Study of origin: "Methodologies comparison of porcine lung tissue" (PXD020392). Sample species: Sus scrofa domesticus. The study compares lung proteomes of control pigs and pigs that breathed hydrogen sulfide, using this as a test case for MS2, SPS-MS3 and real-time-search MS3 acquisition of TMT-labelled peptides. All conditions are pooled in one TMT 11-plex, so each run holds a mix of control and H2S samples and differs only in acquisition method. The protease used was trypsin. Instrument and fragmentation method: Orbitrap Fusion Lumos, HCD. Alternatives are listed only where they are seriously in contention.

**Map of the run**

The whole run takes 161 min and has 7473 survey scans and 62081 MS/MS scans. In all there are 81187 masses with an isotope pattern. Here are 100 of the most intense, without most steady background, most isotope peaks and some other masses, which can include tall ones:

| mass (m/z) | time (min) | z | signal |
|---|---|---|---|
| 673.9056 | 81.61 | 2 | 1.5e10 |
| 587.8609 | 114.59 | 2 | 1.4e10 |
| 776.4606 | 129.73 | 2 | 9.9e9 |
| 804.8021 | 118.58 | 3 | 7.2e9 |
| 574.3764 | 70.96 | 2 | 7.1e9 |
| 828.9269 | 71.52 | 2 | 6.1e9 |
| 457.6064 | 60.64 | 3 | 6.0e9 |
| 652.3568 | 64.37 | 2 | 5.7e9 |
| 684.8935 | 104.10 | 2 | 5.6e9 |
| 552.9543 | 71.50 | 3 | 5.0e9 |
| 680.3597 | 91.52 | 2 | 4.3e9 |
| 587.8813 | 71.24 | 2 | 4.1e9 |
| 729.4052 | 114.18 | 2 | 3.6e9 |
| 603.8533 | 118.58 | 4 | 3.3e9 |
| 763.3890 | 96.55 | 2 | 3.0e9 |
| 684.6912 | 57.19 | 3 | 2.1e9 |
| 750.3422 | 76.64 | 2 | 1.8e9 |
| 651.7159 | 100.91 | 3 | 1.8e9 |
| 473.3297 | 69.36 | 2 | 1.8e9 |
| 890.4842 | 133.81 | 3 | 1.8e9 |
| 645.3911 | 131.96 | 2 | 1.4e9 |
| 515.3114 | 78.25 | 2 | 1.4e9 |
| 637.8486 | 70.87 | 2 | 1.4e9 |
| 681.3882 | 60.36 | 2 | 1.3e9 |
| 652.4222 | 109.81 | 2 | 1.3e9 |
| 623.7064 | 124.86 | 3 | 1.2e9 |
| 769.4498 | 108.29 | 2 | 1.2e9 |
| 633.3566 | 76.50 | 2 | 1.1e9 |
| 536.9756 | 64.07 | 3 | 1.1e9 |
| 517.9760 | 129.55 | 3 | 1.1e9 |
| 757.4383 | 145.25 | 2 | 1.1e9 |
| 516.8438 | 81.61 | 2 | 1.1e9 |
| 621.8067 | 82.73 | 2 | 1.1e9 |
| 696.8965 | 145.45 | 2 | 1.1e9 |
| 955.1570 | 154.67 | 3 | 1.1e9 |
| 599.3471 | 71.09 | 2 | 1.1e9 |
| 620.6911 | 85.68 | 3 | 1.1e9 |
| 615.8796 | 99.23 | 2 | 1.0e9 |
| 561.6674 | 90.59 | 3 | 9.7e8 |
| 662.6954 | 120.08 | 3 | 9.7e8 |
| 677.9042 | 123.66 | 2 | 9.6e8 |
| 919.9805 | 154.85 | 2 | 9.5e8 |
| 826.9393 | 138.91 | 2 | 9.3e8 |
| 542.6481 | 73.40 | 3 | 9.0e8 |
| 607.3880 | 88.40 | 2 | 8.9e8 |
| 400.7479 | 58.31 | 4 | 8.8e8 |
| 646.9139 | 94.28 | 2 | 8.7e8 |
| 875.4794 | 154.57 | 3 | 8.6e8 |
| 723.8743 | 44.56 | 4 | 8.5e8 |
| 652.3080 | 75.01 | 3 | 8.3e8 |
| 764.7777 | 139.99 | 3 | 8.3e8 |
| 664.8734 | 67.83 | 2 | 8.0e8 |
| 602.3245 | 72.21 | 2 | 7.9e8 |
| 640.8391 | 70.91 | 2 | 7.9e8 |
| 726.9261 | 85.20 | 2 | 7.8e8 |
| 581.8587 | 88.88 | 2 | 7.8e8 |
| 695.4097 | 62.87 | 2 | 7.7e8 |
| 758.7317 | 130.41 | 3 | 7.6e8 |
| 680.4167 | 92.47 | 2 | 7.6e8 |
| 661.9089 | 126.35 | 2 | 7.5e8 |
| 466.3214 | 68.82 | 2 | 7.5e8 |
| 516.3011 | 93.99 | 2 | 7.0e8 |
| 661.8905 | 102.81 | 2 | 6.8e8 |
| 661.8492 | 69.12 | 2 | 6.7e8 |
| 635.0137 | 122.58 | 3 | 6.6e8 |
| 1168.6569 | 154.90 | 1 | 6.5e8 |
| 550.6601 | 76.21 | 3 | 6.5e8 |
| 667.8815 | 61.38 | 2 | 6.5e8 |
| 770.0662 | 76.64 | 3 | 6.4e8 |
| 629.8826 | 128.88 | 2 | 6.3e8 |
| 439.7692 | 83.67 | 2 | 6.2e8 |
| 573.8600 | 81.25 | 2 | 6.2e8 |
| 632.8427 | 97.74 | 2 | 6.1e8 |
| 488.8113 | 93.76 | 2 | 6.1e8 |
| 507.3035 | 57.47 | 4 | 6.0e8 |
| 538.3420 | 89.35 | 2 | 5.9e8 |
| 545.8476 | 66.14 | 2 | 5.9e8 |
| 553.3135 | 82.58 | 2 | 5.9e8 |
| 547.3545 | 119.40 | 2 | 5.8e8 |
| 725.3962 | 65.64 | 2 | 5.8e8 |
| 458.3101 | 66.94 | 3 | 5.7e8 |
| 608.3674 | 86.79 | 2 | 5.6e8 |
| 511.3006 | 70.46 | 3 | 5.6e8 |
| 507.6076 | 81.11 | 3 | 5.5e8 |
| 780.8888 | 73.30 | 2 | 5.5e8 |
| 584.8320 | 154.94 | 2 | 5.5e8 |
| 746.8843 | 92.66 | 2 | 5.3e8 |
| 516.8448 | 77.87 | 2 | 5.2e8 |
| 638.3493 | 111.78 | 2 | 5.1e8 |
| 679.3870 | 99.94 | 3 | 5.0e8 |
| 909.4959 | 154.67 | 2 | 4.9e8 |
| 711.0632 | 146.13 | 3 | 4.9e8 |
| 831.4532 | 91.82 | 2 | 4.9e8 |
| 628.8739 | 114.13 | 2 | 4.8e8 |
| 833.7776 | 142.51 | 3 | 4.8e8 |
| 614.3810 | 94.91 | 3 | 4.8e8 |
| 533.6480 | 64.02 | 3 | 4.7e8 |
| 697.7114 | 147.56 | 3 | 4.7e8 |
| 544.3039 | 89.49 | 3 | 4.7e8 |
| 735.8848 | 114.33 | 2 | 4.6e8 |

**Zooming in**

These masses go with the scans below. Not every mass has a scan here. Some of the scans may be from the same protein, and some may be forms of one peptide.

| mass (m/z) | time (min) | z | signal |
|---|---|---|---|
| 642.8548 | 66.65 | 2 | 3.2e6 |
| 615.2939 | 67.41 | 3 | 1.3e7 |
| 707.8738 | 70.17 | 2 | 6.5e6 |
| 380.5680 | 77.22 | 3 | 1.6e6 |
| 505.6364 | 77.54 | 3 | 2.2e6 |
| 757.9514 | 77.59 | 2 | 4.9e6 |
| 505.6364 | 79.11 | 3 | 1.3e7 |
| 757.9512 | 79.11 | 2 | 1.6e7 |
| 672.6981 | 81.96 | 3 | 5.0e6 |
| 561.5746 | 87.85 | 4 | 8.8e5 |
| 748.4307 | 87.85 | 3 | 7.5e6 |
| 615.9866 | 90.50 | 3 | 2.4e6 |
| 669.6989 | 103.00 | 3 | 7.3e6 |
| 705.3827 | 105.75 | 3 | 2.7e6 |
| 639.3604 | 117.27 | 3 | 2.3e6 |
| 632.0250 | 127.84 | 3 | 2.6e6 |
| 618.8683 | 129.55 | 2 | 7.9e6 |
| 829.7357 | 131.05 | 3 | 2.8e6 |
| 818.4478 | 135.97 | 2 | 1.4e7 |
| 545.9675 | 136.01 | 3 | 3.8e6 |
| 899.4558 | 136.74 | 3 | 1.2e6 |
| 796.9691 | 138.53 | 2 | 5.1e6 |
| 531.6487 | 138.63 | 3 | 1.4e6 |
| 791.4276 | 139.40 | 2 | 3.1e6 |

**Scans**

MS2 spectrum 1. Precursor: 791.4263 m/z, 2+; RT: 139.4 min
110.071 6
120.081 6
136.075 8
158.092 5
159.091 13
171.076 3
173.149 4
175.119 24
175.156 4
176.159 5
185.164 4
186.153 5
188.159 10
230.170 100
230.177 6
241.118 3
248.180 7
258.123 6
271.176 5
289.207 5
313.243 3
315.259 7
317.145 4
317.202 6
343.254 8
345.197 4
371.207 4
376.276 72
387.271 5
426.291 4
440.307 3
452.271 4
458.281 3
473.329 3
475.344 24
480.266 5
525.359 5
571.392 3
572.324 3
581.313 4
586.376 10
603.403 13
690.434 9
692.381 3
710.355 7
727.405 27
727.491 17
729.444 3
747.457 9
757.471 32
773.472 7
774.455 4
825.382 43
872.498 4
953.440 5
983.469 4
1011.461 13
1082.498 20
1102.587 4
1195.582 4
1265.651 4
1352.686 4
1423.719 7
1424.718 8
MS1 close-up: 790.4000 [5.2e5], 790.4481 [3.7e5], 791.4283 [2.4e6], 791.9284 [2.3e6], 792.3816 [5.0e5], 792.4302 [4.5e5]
Proposed peptide: [TMT6plex]-SYTEDWAIVIR
Conf.: near certain
Not ruled out: none in contention
Source protein: Dedicator of cytokinesis 7 (A0A8D1MXY9)
Labelled peaks:
136.08 → imm(Y)
158.09 → y1-NH3
159.09 → imm(W)
175.12 → y1
230.17 → whole tag
271.18 → y2-NH3
289.21 → a1
317.20 → b1
371.21 → internal-WAI
387.27 → y3
452.27 → a2
480.27 → b2
571.39 → y5
581.31 → b3
710.36 → b4
757.47 → y6
825.38 → b5
872.50 → y7
983.47 → a6
1011.46 → b6
1082.50 → b7
1102.59 → y9
1195.58 → b8
1265.65 → y10

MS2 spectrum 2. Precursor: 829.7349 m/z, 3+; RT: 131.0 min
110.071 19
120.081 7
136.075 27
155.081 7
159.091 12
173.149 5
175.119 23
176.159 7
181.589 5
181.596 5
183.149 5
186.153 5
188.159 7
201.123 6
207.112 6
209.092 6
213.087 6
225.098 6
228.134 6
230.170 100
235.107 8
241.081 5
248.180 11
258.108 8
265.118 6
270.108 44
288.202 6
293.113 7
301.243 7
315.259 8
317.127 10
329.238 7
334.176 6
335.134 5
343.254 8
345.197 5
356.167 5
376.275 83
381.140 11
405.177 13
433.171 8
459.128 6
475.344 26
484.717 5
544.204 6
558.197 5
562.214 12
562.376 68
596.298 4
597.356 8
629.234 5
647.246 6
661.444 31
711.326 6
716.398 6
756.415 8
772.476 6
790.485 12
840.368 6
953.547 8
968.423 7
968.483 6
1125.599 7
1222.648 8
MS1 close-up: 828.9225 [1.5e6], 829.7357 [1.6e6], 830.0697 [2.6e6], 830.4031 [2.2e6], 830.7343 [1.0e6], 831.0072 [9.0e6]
Proposed peptide: DGSC[Carbamidomethyl]GVAYVVQEPGDYEVSVK[TMT6plex]
Conf.: very likely
Not ruled out: none in contention
Source protein: Filamin A, alpha (FLNA, A0A0B8RSX6)
Labelled peaks:
136.08 → imm(Y)
228.13 → internal-GVA
230.17 → whole tag
270.11 → internal-PGD
317.13 → internal-C[Carbamidomethyl]GV
334.18 → internal-VAY
376.28 → y1
433.17 → internal-PGDY
459.13 → b5-H2O
475.34 → y2
558.20 → b6-H2O
562.21 → internal-PGDYE
562.38 → y3
629.23 → b7-H2O
647.25 → b7
661.44 → y4
772.48 → y5-H2O
790.49 → y5
953.55 → y6
1125.60 → y8
1222.65 → y9

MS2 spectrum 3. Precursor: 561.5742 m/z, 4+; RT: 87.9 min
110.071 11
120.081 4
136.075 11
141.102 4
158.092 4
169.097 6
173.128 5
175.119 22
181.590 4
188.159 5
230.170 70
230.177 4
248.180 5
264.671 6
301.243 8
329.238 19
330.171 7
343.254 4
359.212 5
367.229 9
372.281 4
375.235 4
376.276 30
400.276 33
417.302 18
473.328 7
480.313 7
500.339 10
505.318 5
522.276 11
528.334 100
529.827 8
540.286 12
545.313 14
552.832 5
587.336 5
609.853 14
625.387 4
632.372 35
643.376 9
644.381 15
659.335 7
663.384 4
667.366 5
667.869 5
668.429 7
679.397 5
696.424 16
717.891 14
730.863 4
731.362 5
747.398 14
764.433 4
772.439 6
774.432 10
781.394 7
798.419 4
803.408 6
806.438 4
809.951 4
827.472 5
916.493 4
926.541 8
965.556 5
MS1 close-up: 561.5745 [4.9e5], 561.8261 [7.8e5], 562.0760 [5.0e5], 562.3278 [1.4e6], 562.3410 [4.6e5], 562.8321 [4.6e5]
Proposed peptide: [TMT6plex]-VAQPAITDNK[TMT6plex]DGTVTVR
Conf.: near certain
Not ruled out: none in contention
Source protein: Filamin A, alpha (FLNA, A0A0B8RSX6)
Labelled peaks:
141.10 → internal-PA-CO
158.09 → y1-NH3
169.10 → internal-PA
175.12 → y1
230.17 → whole tag
301.24 → a1
329.24 → b1
372.28 → a2
375.24 → y3
400.28 → b2
500.34 → a3
528.33 → b3
552.83 → y8++
587.34 → internal-DNK[TMT6plex]
609.85 → y9++
625.39 → b4
632.37 → y6
667.37 → y10++
667.87 → y10++ M+1
668.43 → a5
679.40 → b5-NH3
696.42 → b5
717.89 → y11++
747.40 → y7
774.43 → y12++
809.95 → y13++

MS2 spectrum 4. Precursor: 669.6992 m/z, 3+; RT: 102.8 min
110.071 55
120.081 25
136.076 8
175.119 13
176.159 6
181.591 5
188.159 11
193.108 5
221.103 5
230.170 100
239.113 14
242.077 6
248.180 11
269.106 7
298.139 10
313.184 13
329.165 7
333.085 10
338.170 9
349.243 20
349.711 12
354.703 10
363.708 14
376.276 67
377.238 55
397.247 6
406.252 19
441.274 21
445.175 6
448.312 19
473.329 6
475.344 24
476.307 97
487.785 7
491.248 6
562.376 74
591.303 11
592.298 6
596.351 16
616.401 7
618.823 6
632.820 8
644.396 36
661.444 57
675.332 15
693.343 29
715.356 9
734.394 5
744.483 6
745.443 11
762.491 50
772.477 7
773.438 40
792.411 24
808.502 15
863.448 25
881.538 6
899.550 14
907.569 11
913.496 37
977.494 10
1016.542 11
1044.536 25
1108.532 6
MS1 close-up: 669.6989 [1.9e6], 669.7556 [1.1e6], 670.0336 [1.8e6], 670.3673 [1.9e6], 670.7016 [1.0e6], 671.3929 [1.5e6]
Proposed peptide: [TMT6plex]-FVPAEM[Oxidation]GMHTVSVK[TMT6plex]
Conf.: very likely
Not ruled out: [TMT6plex]-FVPAEMGM[Oxidation]HTVSVK[TMT6plex], long shot
Source protein: Filamin A, alpha (FLNA, A0A0B8RSX6)
Labelled peaks for the leading candidate:
110.07 → imm(H)
120.08 → imm(F)
221.10 → internal-HT-H2O
230.17 → whole tag
239.11 → internal-HT
269.11 → internal-MH
298.14 → internal-PAE
349.24 → a1
376.28 → y1
377.24 → b1
441.27 → y6-H2O++
445.18 → internal-PAEM[Oxidation]
448.31 → a2
475.34 → y2
476.31 → b2
562.38 → y3
616.40 → a4
644.40 → b4
661.44 → y4
744.48 → y5-H2O
745.44 → a5
762.49 → y5
773.44 → b5
881.54 → y6-H2O
899.55 → y6
913.50 → b7-CH4SO
977.49 → b7
1044.54 → b8-CH4SO
1108.53 → b8

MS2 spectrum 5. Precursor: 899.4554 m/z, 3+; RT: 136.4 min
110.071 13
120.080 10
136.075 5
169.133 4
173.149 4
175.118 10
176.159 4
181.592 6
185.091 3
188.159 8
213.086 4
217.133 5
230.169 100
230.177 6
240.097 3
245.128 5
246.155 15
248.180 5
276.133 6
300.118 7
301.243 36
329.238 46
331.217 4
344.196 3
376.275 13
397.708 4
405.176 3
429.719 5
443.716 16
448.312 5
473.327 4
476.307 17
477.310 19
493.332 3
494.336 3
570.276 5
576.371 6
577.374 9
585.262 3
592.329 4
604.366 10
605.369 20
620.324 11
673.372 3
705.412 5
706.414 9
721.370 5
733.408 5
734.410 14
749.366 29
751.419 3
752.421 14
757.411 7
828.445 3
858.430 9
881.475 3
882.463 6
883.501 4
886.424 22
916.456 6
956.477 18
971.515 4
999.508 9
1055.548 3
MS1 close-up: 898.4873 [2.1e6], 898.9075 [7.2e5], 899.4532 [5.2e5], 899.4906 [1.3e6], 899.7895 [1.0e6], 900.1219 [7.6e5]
Proposed peptide: [TMT6plex]-FNEEHIPDSPFVVPVASPSGDAR
Conf.: very likely
Not ruled out: none in contention
Source protein: Filamin A, alpha (FLNA, A0A0B8RSX6)
Labelled peaks:
110.07 → imm(H)
120.08 → imm(F)
175.12 → y1
230.17 → whole tag
246.16 → y2
300.12 → internal-PDS
344.20 → internal-PFV
443.72 → b5++
585.26 → y6-NH3
592.33 → a3
620.32 → b3
721.37 → a4
749.37 → b4
858.43 → a5
886.42 → b5
956.48 → y10
971.52 → a6
999.51 → b6
1055.55 → y11

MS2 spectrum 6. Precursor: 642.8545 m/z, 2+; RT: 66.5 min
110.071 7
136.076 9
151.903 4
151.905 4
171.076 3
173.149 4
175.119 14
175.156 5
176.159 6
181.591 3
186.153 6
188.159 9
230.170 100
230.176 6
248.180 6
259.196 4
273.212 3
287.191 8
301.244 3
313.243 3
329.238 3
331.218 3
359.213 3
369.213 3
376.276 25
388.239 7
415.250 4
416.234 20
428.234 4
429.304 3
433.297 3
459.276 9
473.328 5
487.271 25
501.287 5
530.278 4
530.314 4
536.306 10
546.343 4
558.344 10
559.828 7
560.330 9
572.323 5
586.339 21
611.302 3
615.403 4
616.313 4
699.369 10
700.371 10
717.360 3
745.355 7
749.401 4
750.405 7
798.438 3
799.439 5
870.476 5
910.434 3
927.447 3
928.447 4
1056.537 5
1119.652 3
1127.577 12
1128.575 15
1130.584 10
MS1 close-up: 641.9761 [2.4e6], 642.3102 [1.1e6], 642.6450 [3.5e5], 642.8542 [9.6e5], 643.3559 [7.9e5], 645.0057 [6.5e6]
Proposed peptide: [TMT6plex]-GEAVYC[Carbamidomethyl]K[TMT6plex]
Conf.: near certain
Not ruled out: none in contention
Source protein: Catalase (CAT, O62839)
Labelled peaks:
136.08 → imm(Y)
230.17 → whole tag
259.20 → a1
287.19 → b1
376.28 → y1
388.24 → a2
416.23 → b2
459.28 → a3
487.27 → b3
536.31 → y2
558.34 → a4
586.34 → b4
699.37 → y3
749.40 → b5
798.44 → y4

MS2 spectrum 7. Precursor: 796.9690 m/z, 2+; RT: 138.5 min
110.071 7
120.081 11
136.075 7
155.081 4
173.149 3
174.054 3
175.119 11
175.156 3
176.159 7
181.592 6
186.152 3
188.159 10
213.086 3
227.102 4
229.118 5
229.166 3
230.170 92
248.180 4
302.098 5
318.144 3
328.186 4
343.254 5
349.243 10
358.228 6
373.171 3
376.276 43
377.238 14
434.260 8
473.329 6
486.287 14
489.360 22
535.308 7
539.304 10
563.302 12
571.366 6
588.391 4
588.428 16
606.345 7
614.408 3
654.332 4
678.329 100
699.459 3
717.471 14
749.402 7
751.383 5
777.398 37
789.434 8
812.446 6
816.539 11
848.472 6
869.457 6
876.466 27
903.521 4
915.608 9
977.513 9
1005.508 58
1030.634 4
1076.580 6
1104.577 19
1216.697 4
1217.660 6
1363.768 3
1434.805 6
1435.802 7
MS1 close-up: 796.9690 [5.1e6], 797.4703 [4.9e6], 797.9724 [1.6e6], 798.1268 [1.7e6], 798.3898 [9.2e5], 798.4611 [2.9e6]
Proposed peptide: [TMT6plex]-FGEDVVEVIK[TMT6plex]
Conf.: near certain
Not ruled out: none in contention
Source protein: Dedicator of cytokinesis 7 (A0A8D1MXY9)
Labelled peaks:
120.08 → imm(F)
229.12 → internal-VE
230.17 → whole tag
302.10 → internal-GED
328.19 → internal-VVE
349.24 → a1
376.28 → y1
377.24 → b1
434.26 → b2
489.36 → y2
535.31 → a3
563.30 → b3
588.43 → y3
678.33 → b4
699.46 → y4-H2O
717.47 → y4
749.40 → a5
777.40 → b5
816.54 → y5
848.47 → a6
876.47 → b6
915.61 → y6
977.51 → a7
1005.51 → b7
1030.63 → y7
1076.58 → a8
1104.58 → b8
1216.70 → y9
1217.66 → b9

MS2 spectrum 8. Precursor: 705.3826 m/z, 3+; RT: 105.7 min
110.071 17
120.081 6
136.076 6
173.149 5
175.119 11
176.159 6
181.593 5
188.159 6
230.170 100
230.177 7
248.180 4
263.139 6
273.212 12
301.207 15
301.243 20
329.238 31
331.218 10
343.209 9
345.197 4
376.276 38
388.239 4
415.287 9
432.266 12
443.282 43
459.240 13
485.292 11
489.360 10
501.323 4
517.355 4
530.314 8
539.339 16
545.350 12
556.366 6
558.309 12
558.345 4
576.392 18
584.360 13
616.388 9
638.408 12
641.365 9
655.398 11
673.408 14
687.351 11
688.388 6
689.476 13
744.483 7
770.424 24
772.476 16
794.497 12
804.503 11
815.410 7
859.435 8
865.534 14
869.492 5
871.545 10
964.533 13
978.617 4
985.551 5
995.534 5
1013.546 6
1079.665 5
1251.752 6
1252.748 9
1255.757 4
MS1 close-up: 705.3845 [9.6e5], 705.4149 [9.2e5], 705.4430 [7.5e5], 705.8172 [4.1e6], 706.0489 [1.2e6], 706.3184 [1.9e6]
Proposed peptide: [TMT6plex]-APSVAN[Deamidated]VGSHC[Carbamidomethyl]DLSLK[TMT6plex]
Conf.: near certain
Not ruled out: none in contention
Source protein: Filamin A, alpha (FLNA, A0A0B8RSX6)
Labelled peaks:
110.07 → imm(H)
230.17 → whole tag
273.21 → a1
301.21 → b1
376.28 → y1
485.29 → b3
489.36 → y2
556.37 → a4
576.39 → y3
584.36 → b4
655.40 → b5
689.48 → y4
770.42 → b6
804.50 → y5
869.49 → b7
964.53 → y6
985.55 → a9
995.53 → b9-H2O
1013.55 → b9

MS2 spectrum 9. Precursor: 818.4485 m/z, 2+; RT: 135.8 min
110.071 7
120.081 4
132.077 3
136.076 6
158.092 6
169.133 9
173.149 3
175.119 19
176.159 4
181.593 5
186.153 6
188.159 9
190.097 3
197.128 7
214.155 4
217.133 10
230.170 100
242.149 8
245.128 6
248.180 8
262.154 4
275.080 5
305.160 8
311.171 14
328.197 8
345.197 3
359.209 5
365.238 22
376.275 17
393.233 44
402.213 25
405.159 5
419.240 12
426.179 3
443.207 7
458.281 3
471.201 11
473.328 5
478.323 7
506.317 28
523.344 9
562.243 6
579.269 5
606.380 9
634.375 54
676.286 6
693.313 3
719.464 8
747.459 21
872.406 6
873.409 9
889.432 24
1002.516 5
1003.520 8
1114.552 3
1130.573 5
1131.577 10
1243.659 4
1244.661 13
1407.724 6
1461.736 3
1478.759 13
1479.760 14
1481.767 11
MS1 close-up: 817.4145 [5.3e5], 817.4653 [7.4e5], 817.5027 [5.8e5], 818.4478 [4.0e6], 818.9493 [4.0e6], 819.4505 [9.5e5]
Proposed peptide: [TMT6plex]-YLQIPVNC[Carbamidomethyl]PFR
Conf.: near certain
Not ruled out: none in contention
Source protein: Catalase (CAT, O62839)
Labelled peaks:
120.08 → imm(F)
136.08 → imm(Y)
158.09 → y1-NH3
169.13 → internal-PV-CO
175.12 → y1
197.13 → internal-PV
214.16 → internal-LQ-CO
217.13 → internal-PF-CO
230.17 → whole tag
242.15 → internal-LQ
245.13 → internal-PF
275.08 → internal-NC[Carbamidomethyl]
305.16 → y2-NH3
311.17 → internal-PVN
365.24 → a1
393.23 → b1
402.21 → y3-NH3
405.16 → internal-C[Carbamidomethyl]PF
419.24 → y3
471.20 → internal-PVNC[Carbamidomethyl]
478.32 → a2
506.32 → b2
562.24 → y4-NH3
579.27 → y4
606.38 → a3
634.38 → b3
676.29 → y5-NH3
693.31 → y5
719.46 → a4
747.46 → b4
872.41 → y7-NH3
889.43 → y7
1002.52 → y8
1130.57 → y9
1243.66 → y10

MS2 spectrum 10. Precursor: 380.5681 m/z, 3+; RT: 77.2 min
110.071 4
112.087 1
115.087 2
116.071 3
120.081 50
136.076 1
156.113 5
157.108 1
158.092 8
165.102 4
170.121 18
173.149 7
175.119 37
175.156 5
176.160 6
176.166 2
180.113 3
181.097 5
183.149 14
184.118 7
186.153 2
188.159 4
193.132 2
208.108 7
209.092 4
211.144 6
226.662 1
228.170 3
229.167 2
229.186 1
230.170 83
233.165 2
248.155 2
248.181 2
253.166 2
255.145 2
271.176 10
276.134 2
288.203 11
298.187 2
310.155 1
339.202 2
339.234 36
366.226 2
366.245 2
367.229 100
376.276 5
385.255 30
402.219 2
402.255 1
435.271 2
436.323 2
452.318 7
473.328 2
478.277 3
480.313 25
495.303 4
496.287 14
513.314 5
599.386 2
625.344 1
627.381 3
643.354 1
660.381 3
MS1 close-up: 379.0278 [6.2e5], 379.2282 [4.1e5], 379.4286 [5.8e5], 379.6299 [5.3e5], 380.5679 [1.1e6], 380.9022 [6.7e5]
Proposed peptide: [TMT6plex]-HLFQPLR
Conf.: near certain
Not ruled out: none in contention
Source protein: Carboxypeptidase N subunit 2 (A0A8D1JXA9)
Labelled peaks:
110.07 → imm(H)
112.09 → imm(R-NH3)
120.08 → imm(F)
157.11 → y1-H2O
158.09 → y1-NH3
175.12 → y1
183.15 → internal-PL-CO
184.12 → b1++
193.13 → y3++
211.14 → internal-PL
230.17 → whole tag
271.18 → y2-NH3
276.13 → internal-FQ
288.20 → y2
339.20 → internal-QPL
339.23 → a1
367.23 → b1
385.26 → y3
452.32 → a2
480.31 → b2
495.30 → y4-H2O
496.29 → y4-NH3
513.31 → y4
599.39 → a3
627.38 → b3
643.35 → y5-NH3
660.38 → y5

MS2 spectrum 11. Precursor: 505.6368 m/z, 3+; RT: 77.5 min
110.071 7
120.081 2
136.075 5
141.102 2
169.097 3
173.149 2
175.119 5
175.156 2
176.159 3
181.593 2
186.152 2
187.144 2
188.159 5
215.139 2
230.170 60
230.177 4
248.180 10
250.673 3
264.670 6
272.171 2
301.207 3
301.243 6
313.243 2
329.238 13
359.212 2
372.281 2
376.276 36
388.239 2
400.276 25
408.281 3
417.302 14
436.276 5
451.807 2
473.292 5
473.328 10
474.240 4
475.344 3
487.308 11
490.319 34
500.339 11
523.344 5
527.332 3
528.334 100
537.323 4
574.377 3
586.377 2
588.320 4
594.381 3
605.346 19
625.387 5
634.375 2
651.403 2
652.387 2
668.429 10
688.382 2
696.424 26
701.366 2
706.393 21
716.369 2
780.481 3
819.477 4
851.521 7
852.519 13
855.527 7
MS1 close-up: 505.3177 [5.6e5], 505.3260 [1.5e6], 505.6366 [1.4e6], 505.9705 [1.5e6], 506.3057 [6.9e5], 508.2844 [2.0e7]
Compared with scan 3, the neutral mass is about 728.38 Da lighter. Shared peaks include scan 3's b1, b2, b3, b4 and b5.
Proposed peptide: [TMT6plex]-VAQPAITDNK[TMT6plex]
Conf.: near certain
Not ruled out: none in contention
Source protein: Filamin A, alpha (FLNA, A0A0B8RSX6)
Labelled peaks:
141.10 → internal-PA-CO
169.10 → internal-PA
187.14 → internal-IT-CO
215.14 → internal-IT
230.17 → whole tag
301.24 → a1
329.24 → b1
372.28 → a2
376.28 → y1
400.28 → b2
473.29 → y2-NH3
490.32 → y2
500.34 → a3
528.33 → b3
588.32 → y3-NH3
605.35 → y3
625.39 → b4
668.43 → a5
688.38 → y4-H2O
696.42 → b5
706.39 → y4
819.48 → y5

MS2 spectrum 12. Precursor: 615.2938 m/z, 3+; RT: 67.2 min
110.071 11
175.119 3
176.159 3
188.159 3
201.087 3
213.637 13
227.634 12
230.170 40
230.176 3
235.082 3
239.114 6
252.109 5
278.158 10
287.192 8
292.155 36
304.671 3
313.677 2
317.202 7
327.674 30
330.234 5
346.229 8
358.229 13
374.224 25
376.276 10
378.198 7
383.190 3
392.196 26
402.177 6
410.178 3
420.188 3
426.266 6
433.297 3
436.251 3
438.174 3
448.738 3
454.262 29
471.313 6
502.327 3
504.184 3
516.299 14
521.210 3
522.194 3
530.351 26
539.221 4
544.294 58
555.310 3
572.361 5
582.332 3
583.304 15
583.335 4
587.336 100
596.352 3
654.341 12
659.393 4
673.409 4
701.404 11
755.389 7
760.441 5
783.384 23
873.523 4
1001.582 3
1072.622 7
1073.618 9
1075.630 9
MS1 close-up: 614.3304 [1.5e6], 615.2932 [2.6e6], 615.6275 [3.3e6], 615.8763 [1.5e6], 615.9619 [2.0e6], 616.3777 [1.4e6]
Proposed peptide: [TMT6plex]-SHEAEIVEGENHTY
Conf.: near certain
Not ruled out: none in contention
Source protein: Filamin A, alpha (FLNA, A0A0B8RSX6)
Labelled peaks:
110.07 → imm(H)
227.63 → b2++
230.17 → whole tag
292.16 → b3++
317.20 → b1
327.67 → b4++
383.19 → b5-H2O++
392.20 → b5++
402.18 → y3-H2O
420.19 → y3
426.27 → a2
436.25 → b2-H2O
438.17 → internal-GENH
448.74 → b6++
454.26 → b2
555.31 → a3
583.30 → b3
654.34 → b4
755.39 → a5
783.38 → b5

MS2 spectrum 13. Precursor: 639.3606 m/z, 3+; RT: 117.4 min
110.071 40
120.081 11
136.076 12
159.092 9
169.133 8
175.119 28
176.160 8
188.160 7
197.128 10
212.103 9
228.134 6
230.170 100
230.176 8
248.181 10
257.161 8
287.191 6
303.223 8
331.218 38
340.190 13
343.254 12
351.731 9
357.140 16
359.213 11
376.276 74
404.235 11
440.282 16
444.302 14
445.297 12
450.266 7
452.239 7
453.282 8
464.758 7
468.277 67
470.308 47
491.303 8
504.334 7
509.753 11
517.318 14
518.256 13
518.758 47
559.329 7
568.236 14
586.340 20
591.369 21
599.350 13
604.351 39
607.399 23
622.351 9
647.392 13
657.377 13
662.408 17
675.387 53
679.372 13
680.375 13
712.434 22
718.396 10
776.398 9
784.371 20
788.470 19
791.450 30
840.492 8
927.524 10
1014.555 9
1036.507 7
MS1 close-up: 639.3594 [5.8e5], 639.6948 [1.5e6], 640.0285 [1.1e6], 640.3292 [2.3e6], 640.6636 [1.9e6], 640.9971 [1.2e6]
Proposed peptide: [TMT6plex]-SSISALNSSQLEPVVR
Conf.: near certain
Not ruled out: none in contention
Source protein: Dedicator of cytokinesis 7 (A0A8D1MXY9)
Labelled peaks:
175.12 → y1
230.17 → whole tag
257.16 → y2-NH3
404.24 → b2
453.28 → y4-NH3
470.31 → y4
517.32 → b3
586.34 → b4-H2O
599.35 → y5
604.35 → b4
647.39 → a5
657.38 → b5-H2O
675.39 → b5
712.43 → y6
788.47 → b6
840.49 → y7
927.52 → y8
1014.56 → y9

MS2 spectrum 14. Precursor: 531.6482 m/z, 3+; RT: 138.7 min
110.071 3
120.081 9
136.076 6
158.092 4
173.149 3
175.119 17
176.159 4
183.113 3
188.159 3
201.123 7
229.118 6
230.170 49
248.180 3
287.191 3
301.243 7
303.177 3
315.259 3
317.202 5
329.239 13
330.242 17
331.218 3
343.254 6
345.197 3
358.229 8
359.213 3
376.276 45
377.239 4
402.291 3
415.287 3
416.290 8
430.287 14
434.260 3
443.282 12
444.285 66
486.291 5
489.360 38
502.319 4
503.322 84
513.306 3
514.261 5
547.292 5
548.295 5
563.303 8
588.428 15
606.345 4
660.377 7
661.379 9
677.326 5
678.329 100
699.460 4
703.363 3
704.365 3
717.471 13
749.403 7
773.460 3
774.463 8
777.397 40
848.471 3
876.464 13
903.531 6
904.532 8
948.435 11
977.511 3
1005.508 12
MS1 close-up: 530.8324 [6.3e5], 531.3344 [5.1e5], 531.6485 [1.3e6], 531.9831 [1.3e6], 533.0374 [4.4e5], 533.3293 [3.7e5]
Same neutral mass as scan 7, at another charge and at about the same time. Shared peaks include that scan's b4, b5, b6, b7, y1, y2, y3 and y4.
Proposed peptide: [TMT6plex]-FGEDVVEVIK[TMT6plex]
Conf.: near certain
Not ruled out: none in contention
Source protein: Dedicator of cytokinesis 7 (A0A8D1MXY9)
Labelled peaks:
120.08 → imm(F)
230.17 → whole tag
376.28 → y1
377.24 → b1
434.26 → b2
489.36 → y2
563.30 → b3
588.43 → y3
678.33 → b4
699.46 → y4-H2O
717.47 → y4
749.40 → a5
777.40 → b5
848.47 → a6
876.46 → b6
977.51 → a7
1005.51 → b7

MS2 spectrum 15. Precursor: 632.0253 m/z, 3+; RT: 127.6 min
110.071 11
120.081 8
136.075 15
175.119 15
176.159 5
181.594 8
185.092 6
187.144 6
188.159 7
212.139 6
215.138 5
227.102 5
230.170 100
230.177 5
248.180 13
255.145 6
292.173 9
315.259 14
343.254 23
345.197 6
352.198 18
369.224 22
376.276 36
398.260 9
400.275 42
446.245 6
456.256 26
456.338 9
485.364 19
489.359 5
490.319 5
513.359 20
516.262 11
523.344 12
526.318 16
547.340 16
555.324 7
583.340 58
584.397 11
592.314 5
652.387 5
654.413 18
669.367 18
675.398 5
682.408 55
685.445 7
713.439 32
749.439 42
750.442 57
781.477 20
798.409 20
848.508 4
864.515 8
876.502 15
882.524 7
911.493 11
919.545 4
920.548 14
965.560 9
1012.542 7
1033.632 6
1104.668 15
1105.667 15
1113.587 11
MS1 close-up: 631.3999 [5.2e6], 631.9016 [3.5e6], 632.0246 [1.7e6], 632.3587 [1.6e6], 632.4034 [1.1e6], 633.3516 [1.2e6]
Proposed peptide: no reliable match
A peptide near this m/z would explain some peaks: [TMT6plex]-ILQEYITQQGNK[TMT6plex] (3+, m/z 631.70): y1 376.28, b2 456.34, y2 490.32, y3 547.34, b3 584.40, y4 675.40, b4 713.44, b5 876.50

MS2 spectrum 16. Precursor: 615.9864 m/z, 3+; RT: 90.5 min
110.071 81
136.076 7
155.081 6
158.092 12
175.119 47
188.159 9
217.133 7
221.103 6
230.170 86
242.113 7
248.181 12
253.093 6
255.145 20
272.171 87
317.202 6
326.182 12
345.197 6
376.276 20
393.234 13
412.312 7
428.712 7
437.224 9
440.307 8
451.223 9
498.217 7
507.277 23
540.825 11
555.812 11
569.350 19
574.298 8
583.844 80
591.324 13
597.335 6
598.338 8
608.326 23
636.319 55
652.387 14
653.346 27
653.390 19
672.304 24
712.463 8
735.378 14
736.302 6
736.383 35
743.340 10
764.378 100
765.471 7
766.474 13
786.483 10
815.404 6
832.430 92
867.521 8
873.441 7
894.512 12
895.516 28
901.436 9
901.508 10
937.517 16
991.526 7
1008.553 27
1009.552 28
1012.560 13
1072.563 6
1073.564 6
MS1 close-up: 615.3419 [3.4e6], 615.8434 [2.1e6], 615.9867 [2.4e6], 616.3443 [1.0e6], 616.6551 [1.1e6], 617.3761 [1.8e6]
Proposed peptide: [TMT6plex]-YNEQHIPGSPFTAR
Conf.: near certain
Not ruled out: none in contention
Source protein: Filamin A, alpha (FLNA, A0A0B8RSX6)
Labelled peaks:
110.07 → imm(H)
136.08 → imm(Y)
158.09 → y1-NH3
175.12 → y1
230.17 → whole tag
242.11 → internal-PGS
393.23 → b1
451.22 → b5++
507.28 → b2
574.30 → y5-NH3
591.32 → y5
608.33 → a3
636.32 → b3
735.38 → y7
736.38 → a4
764.38 → b4
815.40 → y8-NH3
832.43 → y8
873.44 → a5
901.44 → b5

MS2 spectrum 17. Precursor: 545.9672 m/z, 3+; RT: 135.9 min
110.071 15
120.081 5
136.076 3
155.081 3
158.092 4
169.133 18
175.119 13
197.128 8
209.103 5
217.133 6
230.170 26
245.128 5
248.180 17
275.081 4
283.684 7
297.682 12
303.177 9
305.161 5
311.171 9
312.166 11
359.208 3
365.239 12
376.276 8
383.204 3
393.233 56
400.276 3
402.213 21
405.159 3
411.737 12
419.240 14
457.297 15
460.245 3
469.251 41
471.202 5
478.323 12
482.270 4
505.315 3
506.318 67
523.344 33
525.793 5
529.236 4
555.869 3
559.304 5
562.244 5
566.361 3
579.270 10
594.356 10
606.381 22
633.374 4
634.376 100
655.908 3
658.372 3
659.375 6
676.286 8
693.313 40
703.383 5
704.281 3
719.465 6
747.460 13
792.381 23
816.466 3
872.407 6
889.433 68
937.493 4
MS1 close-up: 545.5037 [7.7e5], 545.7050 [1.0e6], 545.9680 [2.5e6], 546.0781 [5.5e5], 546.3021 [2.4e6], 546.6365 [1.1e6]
Same neutral mass as scan 9, in a different charge state and at about the same time. The peaks in common include scan 9's b2, b3, b4, y1, y3, y4, y5 and y7.
Proposed peptide: [TMT6plex]-YLQIPVNC[Carbamidomethyl]PFR
Conf.: near certain
Not ruled out: none in contention
Source protein: Catalase (CAT, O62839)
Labelled peaks:
120.08 → imm(F)
136.08 → imm(Y)
158.09 → y1-NH3
169.13 → internal-PV-CO
175.12 → y1
197.13 → internal-PV
217.13 → internal-PF-CO
230.17 → whole tag
245.13 → internal-PF
275.08 → internal-NC[Carbamidomethyl]
305.16 → y2-NH3
311.17 → internal-PVN
365.24 → a1
393.23 → b1
402.21 → y3-NH3
405.16 → internal-C[Carbamidomethyl]PF
419.24 → y3
471.20 → internal-PVNC[Carbamidomethyl]
478.32 → a2
506.32 → b2
562.24 → y4-NH3
579.27 → y4
606.38 → a3
634.38 → b3
676.29 → y5-NH3
693.31 → y5
719.47 → a4
747.46 → b4
792.38 → y6
872.41 → y7-NH3
889.43 → y7

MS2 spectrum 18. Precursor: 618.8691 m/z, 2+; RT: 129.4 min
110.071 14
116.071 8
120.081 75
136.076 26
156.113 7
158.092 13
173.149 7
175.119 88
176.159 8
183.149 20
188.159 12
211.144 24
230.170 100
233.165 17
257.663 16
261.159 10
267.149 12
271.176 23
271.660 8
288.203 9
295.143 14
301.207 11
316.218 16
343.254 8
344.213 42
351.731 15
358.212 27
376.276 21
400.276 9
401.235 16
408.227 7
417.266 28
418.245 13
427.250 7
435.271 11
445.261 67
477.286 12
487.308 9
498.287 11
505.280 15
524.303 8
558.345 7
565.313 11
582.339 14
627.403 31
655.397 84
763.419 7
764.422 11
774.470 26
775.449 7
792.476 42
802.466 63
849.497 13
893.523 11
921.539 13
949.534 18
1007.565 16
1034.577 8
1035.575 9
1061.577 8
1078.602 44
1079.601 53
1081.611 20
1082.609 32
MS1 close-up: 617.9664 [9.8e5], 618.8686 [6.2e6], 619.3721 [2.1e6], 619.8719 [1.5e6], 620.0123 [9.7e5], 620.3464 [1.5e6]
Proposed peptide: [TMT6plex]-NTPIFFIR
Conf.: near certain
Not ruled out: none in contention
Source protein: Catalase (CAT, O62839)
Labelled peaks:
120.08 → imm(F)
158.09 → y1-NH3
175.12 → y1
183.15 → internal-PI-CO
211.14 → internal-PI
230.17 → whole tag
233.17 → internal-IF-CO
261.16 → internal-IF
267.15 → internal-FF-CO
271.18 → y2-NH3
288.20 → y2
295.14 → internal-FF
316.22 → a1
344.21 → b1
358.21 → internal-PIF
408.23 → internal-IFF
417.27 → a2
418.25 → y3-NH3
427.25 → b2-H2O
435.27 → y3
445.26 → b2
505.28 → internal-PIFF
524.30 → b3-H2O
565.31 → y4-NH3
582.34 → y4
627.40 → a4
655.40 → b4
774.47 → a5
775.45 → y6-NH3
792.48 → y6
802.47 → b5
893.52 → y7
921.54 → a6
949.53 → b6

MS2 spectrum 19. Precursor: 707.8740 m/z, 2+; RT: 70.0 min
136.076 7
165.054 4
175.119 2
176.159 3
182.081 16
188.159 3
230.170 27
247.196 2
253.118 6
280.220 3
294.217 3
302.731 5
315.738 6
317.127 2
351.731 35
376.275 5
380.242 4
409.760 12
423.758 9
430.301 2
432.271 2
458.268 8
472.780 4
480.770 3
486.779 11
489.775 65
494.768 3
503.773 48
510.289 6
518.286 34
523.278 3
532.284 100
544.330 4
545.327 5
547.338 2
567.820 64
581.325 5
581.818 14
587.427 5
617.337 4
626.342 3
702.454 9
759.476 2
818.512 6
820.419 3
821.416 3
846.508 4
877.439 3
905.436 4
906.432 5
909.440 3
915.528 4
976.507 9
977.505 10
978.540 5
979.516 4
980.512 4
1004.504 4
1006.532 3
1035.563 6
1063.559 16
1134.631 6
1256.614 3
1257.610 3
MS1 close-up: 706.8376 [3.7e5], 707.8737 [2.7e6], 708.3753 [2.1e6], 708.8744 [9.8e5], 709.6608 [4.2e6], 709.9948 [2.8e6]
Proposed peptide: [TMT6plex]-K[TMT6plex]DGSC[Carbamidomethyl]GVAY
Conf.: near certain
Not ruled out: none in contention
Source protein: Filamin A, alpha (FLNA, A0A0B8RSX6)
Labelled peaks:
136.08 → imm(Y)
182.08 → y1
230.17 → whole tag
253.12 → y2
317.13 → internal-C[Carbamidomethyl]GV
423.76 → b4++
494.77 → b5-H2O++
503.77 → b5++
523.28 → b6-H2O++
532.28 → b6++
581.82 → b7++
587.43 → b1
617.34 → b8++
702.45 → b2
759.48 → b3
818.51 → a4
846.51 → b4
978.54 → a5
1006.53 → b5
1035.56 → a6
1063.56 → b6

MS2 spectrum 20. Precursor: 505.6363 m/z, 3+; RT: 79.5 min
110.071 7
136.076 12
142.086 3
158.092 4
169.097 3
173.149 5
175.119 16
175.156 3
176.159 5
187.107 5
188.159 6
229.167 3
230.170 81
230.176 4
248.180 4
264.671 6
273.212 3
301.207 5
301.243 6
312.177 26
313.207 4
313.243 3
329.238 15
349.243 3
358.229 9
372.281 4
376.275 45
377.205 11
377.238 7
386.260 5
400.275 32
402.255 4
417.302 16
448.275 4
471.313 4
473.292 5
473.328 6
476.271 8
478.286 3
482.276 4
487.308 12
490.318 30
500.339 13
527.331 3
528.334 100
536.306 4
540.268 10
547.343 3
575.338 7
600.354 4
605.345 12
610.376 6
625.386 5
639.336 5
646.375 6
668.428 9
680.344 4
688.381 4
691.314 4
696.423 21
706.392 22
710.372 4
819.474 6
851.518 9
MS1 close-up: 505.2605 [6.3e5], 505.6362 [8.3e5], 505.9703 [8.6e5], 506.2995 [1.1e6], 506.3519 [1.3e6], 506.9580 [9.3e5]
The same precursor as scan 11, but 2 min later. The peaks in common include scan 11's b3, b4, b5, y1, y2, y3, y4 and y5.
Proposed peptide: [TMT6plex]-VAQPAITDNK[TMT6plex]
Conf.: near certain
Not ruled out: none in contention
Source protein: Filamin A, alpha (FLNA, A0A0B8RSX6)
Labelled peaks:
169.10 → internal-PA
230.17 → whole tag
301.24 → a1
329.24 → b1
372.28 → a2
376.28 → y1
400.28 → b2
473.29 → y2-NH3
490.32 → y2
500.34 → a3
528.33 → b3
605.35 → y3
625.39 → b4
668.43 → a5
688.38 → y4-H2O
696.42 → b5
706.39 → y4
819.47 → y5

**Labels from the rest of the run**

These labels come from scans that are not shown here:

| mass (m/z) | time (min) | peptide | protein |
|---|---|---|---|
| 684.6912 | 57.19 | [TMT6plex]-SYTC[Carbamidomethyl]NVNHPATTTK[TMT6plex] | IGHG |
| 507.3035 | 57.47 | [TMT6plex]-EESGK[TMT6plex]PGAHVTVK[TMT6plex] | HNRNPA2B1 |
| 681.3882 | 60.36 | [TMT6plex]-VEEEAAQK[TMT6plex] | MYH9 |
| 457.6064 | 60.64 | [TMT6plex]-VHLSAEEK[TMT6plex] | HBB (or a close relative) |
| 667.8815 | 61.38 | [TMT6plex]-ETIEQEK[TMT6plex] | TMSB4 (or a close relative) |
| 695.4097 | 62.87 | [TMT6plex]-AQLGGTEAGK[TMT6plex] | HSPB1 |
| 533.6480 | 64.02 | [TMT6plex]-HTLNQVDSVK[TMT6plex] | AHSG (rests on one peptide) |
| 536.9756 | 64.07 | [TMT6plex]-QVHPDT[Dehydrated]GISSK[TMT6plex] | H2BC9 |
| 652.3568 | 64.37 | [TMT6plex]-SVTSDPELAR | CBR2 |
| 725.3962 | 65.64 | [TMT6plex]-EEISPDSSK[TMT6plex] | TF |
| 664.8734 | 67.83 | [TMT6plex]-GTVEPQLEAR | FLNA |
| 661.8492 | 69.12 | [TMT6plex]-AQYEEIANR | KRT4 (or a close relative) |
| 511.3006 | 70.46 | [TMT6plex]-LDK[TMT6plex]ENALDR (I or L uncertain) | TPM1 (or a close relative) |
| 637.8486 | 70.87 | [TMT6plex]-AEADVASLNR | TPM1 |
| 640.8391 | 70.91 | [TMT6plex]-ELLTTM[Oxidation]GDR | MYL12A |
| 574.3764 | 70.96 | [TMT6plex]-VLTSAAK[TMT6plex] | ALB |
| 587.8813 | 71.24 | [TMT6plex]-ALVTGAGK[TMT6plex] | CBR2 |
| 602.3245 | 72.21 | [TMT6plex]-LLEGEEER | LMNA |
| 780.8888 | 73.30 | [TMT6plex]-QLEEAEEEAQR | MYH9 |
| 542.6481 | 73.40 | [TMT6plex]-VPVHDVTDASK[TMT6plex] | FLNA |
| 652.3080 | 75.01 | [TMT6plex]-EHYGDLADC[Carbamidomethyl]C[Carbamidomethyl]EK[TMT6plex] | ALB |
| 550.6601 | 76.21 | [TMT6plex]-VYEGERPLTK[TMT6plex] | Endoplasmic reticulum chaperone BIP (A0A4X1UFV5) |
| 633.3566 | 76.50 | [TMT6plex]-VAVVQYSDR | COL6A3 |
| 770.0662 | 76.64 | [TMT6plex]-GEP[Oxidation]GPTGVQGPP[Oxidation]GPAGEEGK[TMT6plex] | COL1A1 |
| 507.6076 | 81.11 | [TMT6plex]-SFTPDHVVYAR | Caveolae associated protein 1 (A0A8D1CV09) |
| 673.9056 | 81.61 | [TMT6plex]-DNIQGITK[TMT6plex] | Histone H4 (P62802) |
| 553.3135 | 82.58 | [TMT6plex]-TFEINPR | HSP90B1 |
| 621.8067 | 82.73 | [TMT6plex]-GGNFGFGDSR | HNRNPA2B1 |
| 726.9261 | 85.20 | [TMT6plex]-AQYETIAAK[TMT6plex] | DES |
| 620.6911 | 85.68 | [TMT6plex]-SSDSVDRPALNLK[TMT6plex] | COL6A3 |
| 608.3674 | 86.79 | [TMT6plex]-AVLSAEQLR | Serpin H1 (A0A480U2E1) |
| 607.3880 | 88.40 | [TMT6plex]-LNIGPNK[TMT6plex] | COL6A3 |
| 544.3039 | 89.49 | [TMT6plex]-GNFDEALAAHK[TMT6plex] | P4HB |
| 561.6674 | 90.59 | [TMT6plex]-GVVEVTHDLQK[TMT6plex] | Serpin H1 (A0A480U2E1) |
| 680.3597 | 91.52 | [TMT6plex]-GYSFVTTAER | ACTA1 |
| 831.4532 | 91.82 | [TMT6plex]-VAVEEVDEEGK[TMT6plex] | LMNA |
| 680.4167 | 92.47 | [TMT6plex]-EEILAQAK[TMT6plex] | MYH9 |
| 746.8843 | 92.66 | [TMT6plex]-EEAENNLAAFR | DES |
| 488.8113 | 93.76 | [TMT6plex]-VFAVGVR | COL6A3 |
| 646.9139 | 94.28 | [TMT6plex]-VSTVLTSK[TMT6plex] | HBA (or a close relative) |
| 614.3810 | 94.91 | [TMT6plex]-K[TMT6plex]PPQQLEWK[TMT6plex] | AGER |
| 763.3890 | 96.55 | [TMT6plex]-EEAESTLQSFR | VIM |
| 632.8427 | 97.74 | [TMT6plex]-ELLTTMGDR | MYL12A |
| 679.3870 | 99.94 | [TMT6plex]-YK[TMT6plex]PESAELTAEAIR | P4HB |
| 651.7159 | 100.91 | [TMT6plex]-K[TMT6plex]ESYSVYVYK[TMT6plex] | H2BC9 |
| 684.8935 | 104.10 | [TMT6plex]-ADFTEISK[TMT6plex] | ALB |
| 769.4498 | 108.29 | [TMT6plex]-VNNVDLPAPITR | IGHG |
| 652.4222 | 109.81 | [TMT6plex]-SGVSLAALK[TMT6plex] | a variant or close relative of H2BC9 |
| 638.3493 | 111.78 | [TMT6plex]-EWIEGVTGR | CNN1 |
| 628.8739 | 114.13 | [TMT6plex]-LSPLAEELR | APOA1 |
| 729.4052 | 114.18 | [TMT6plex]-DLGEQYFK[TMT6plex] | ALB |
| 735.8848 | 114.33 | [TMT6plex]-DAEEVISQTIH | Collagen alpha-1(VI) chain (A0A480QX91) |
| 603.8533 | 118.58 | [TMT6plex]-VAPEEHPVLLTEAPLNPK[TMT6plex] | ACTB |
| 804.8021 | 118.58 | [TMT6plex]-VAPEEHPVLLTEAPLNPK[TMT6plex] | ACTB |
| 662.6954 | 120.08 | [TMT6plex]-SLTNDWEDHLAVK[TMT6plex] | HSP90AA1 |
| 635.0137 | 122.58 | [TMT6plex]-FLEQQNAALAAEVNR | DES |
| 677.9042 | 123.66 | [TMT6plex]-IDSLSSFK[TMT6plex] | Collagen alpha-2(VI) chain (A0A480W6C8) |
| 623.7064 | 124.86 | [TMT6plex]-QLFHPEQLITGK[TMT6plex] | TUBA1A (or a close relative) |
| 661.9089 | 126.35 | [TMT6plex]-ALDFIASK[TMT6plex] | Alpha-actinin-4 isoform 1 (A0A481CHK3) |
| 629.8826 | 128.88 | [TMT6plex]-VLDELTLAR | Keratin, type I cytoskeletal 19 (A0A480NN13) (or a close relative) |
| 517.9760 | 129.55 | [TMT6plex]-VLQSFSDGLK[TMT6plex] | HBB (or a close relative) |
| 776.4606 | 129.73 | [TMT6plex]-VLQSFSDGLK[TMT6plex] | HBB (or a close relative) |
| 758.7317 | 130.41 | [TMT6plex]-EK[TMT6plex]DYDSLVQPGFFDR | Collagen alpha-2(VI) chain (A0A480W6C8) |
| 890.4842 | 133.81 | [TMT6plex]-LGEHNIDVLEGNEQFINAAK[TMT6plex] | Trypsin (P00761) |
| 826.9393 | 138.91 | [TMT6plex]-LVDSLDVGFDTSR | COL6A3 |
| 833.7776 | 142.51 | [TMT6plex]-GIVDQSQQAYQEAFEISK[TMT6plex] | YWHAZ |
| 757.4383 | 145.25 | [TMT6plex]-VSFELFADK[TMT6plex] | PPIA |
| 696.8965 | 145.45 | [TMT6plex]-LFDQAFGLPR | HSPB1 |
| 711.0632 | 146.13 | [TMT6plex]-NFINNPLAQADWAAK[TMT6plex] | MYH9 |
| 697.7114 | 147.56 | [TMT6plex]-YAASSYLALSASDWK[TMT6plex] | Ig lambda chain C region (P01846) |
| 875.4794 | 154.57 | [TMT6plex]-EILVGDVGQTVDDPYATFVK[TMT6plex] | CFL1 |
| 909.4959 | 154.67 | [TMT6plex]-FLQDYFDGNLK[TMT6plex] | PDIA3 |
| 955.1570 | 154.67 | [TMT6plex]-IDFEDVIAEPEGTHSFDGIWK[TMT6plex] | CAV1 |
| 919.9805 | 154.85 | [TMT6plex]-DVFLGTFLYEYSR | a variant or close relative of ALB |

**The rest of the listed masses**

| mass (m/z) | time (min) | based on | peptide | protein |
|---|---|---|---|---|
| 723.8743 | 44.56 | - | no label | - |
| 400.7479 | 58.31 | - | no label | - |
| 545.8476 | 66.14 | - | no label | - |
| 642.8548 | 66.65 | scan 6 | [TMT6plex]-GEAVYC[Carbamidomethyl]K[TMT6plex] | CAT |
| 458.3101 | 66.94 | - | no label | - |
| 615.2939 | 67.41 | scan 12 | [TMT6plex]-SHEAEIVEGENHTY | FLNA |
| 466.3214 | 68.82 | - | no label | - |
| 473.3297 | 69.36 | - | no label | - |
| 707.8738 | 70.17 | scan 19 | [TMT6plex]-K[TMT6plex]DGSC[Carbamidomethyl]GVAY | FLNA |
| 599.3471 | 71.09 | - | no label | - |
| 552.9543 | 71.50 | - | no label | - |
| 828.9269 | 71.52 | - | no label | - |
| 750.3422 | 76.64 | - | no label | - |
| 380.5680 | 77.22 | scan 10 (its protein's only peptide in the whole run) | [TMT6plex]-HLFQPLR | Carboxypeptidase N subunit 2 (A0A8D1JXA9) (rests on one peptide) |
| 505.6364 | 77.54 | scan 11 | [TMT6plex]-VAQPAITDNK[TMT6plex] | FLNA |
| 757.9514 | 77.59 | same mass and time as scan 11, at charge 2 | [TMT6plex]-VAQPAITDNK[TMT6plex] | FLNA |
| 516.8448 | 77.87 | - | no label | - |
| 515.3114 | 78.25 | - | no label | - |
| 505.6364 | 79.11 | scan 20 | [TMT6plex]-VAQPAITDNK[TMT6plex] | FLNA |
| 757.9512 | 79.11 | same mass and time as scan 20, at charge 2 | [TMT6plex]-VAQPAITDNK[TMT6plex] | FLNA |
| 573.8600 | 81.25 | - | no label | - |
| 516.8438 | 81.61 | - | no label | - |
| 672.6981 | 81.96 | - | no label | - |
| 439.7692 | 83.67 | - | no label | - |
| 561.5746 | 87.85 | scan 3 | [TMT6plex]-VAQPAITDNK[TMT6plex]DGTVTVR | FLNA |
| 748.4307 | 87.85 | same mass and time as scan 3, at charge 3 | [TMT6plex]-VAQPAITDNK[TMT6plex]DGTVTVR | FLNA |
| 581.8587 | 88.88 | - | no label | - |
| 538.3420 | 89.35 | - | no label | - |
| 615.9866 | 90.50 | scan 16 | [TMT6plex]-YNEQHIPGSPFTAR | FLNA |
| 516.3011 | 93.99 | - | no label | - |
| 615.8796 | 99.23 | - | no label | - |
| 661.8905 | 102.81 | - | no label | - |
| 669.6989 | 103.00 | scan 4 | [TMT6plex]-FVPAEM[Oxidation]GMHTVSVK[TMT6plex] (site uncertain) | FLNA |
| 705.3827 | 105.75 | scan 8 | [TMT6plex]-APSVAN[Deamidated]VGSHC[Carbamidomethyl]DLSLK[TMT6plex] | FLNA |
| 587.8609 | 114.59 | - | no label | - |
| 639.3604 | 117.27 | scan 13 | [TMT6plex]-SSISALNSSQLEPVVR | Dedicator of cytokinesis 7 (A0A8D1MXY9) |
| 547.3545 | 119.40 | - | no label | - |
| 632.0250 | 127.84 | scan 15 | no label | - |
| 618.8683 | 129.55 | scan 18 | [TMT6plex]-NTPIFFIR | CAT |
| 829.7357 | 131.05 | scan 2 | DGSC[Carbamidomethyl]GVAYVVQEPGDYEVSVK[TMT6plex] | FLNA |
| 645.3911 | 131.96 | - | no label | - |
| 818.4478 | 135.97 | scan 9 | [TMT6plex]-YLQIPVNC[Carbamidomethyl]PFR | CAT |
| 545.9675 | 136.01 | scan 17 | [TMT6plex]-YLQIPVNC[Carbamidomethyl]PFR | CAT |
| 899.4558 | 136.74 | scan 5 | [TMT6plex]-FNEEHIPDSPFVVPVASPSGDAR | FLNA |
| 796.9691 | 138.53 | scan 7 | [TMT6plex]-FGEDVVEVIK[TMT6plex] | Dedicator of cytokinesis 7 (A0A8D1MXY9) |
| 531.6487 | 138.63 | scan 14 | [TMT6plex]-FGEDVVEVIK[TMT6plex] | Dedicator of cytokinesis 7 (A0A8D1MXY9) |
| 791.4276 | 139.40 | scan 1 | [TMT6plex]-SYTEDWAIVIR | Dedicator of cytokinesis 7 (A0A8D1MXY9) |
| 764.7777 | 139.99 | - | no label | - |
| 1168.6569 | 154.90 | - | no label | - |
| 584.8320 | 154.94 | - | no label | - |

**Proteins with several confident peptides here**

- Scans 1, 7, 13 and 14: 3 peptides of Dedicator of cytokinesis 7 (A0A8D1MXY9). These scans cover residues 288-298, 941-956 and 2055-2064 of its 2318 residues.
- Scans 2, 3, 4, 5, 8, 11, 12, 16, 19 and 20: 9 peptides of Filamin A, alpha (FLNA, A0A0B8RSX6). These scans cover residues 1807-1823, 1930-1943, 2142-2157, 2177-2190, 2194-2207 and 2281-2325 of its 2639 residues.
- Scans 6, 9, 17 and 18: 3 peptides of Catalase (CAT, O62839). These scans cover residues 149-156, 227-233 and 370-380 of its 527 residues.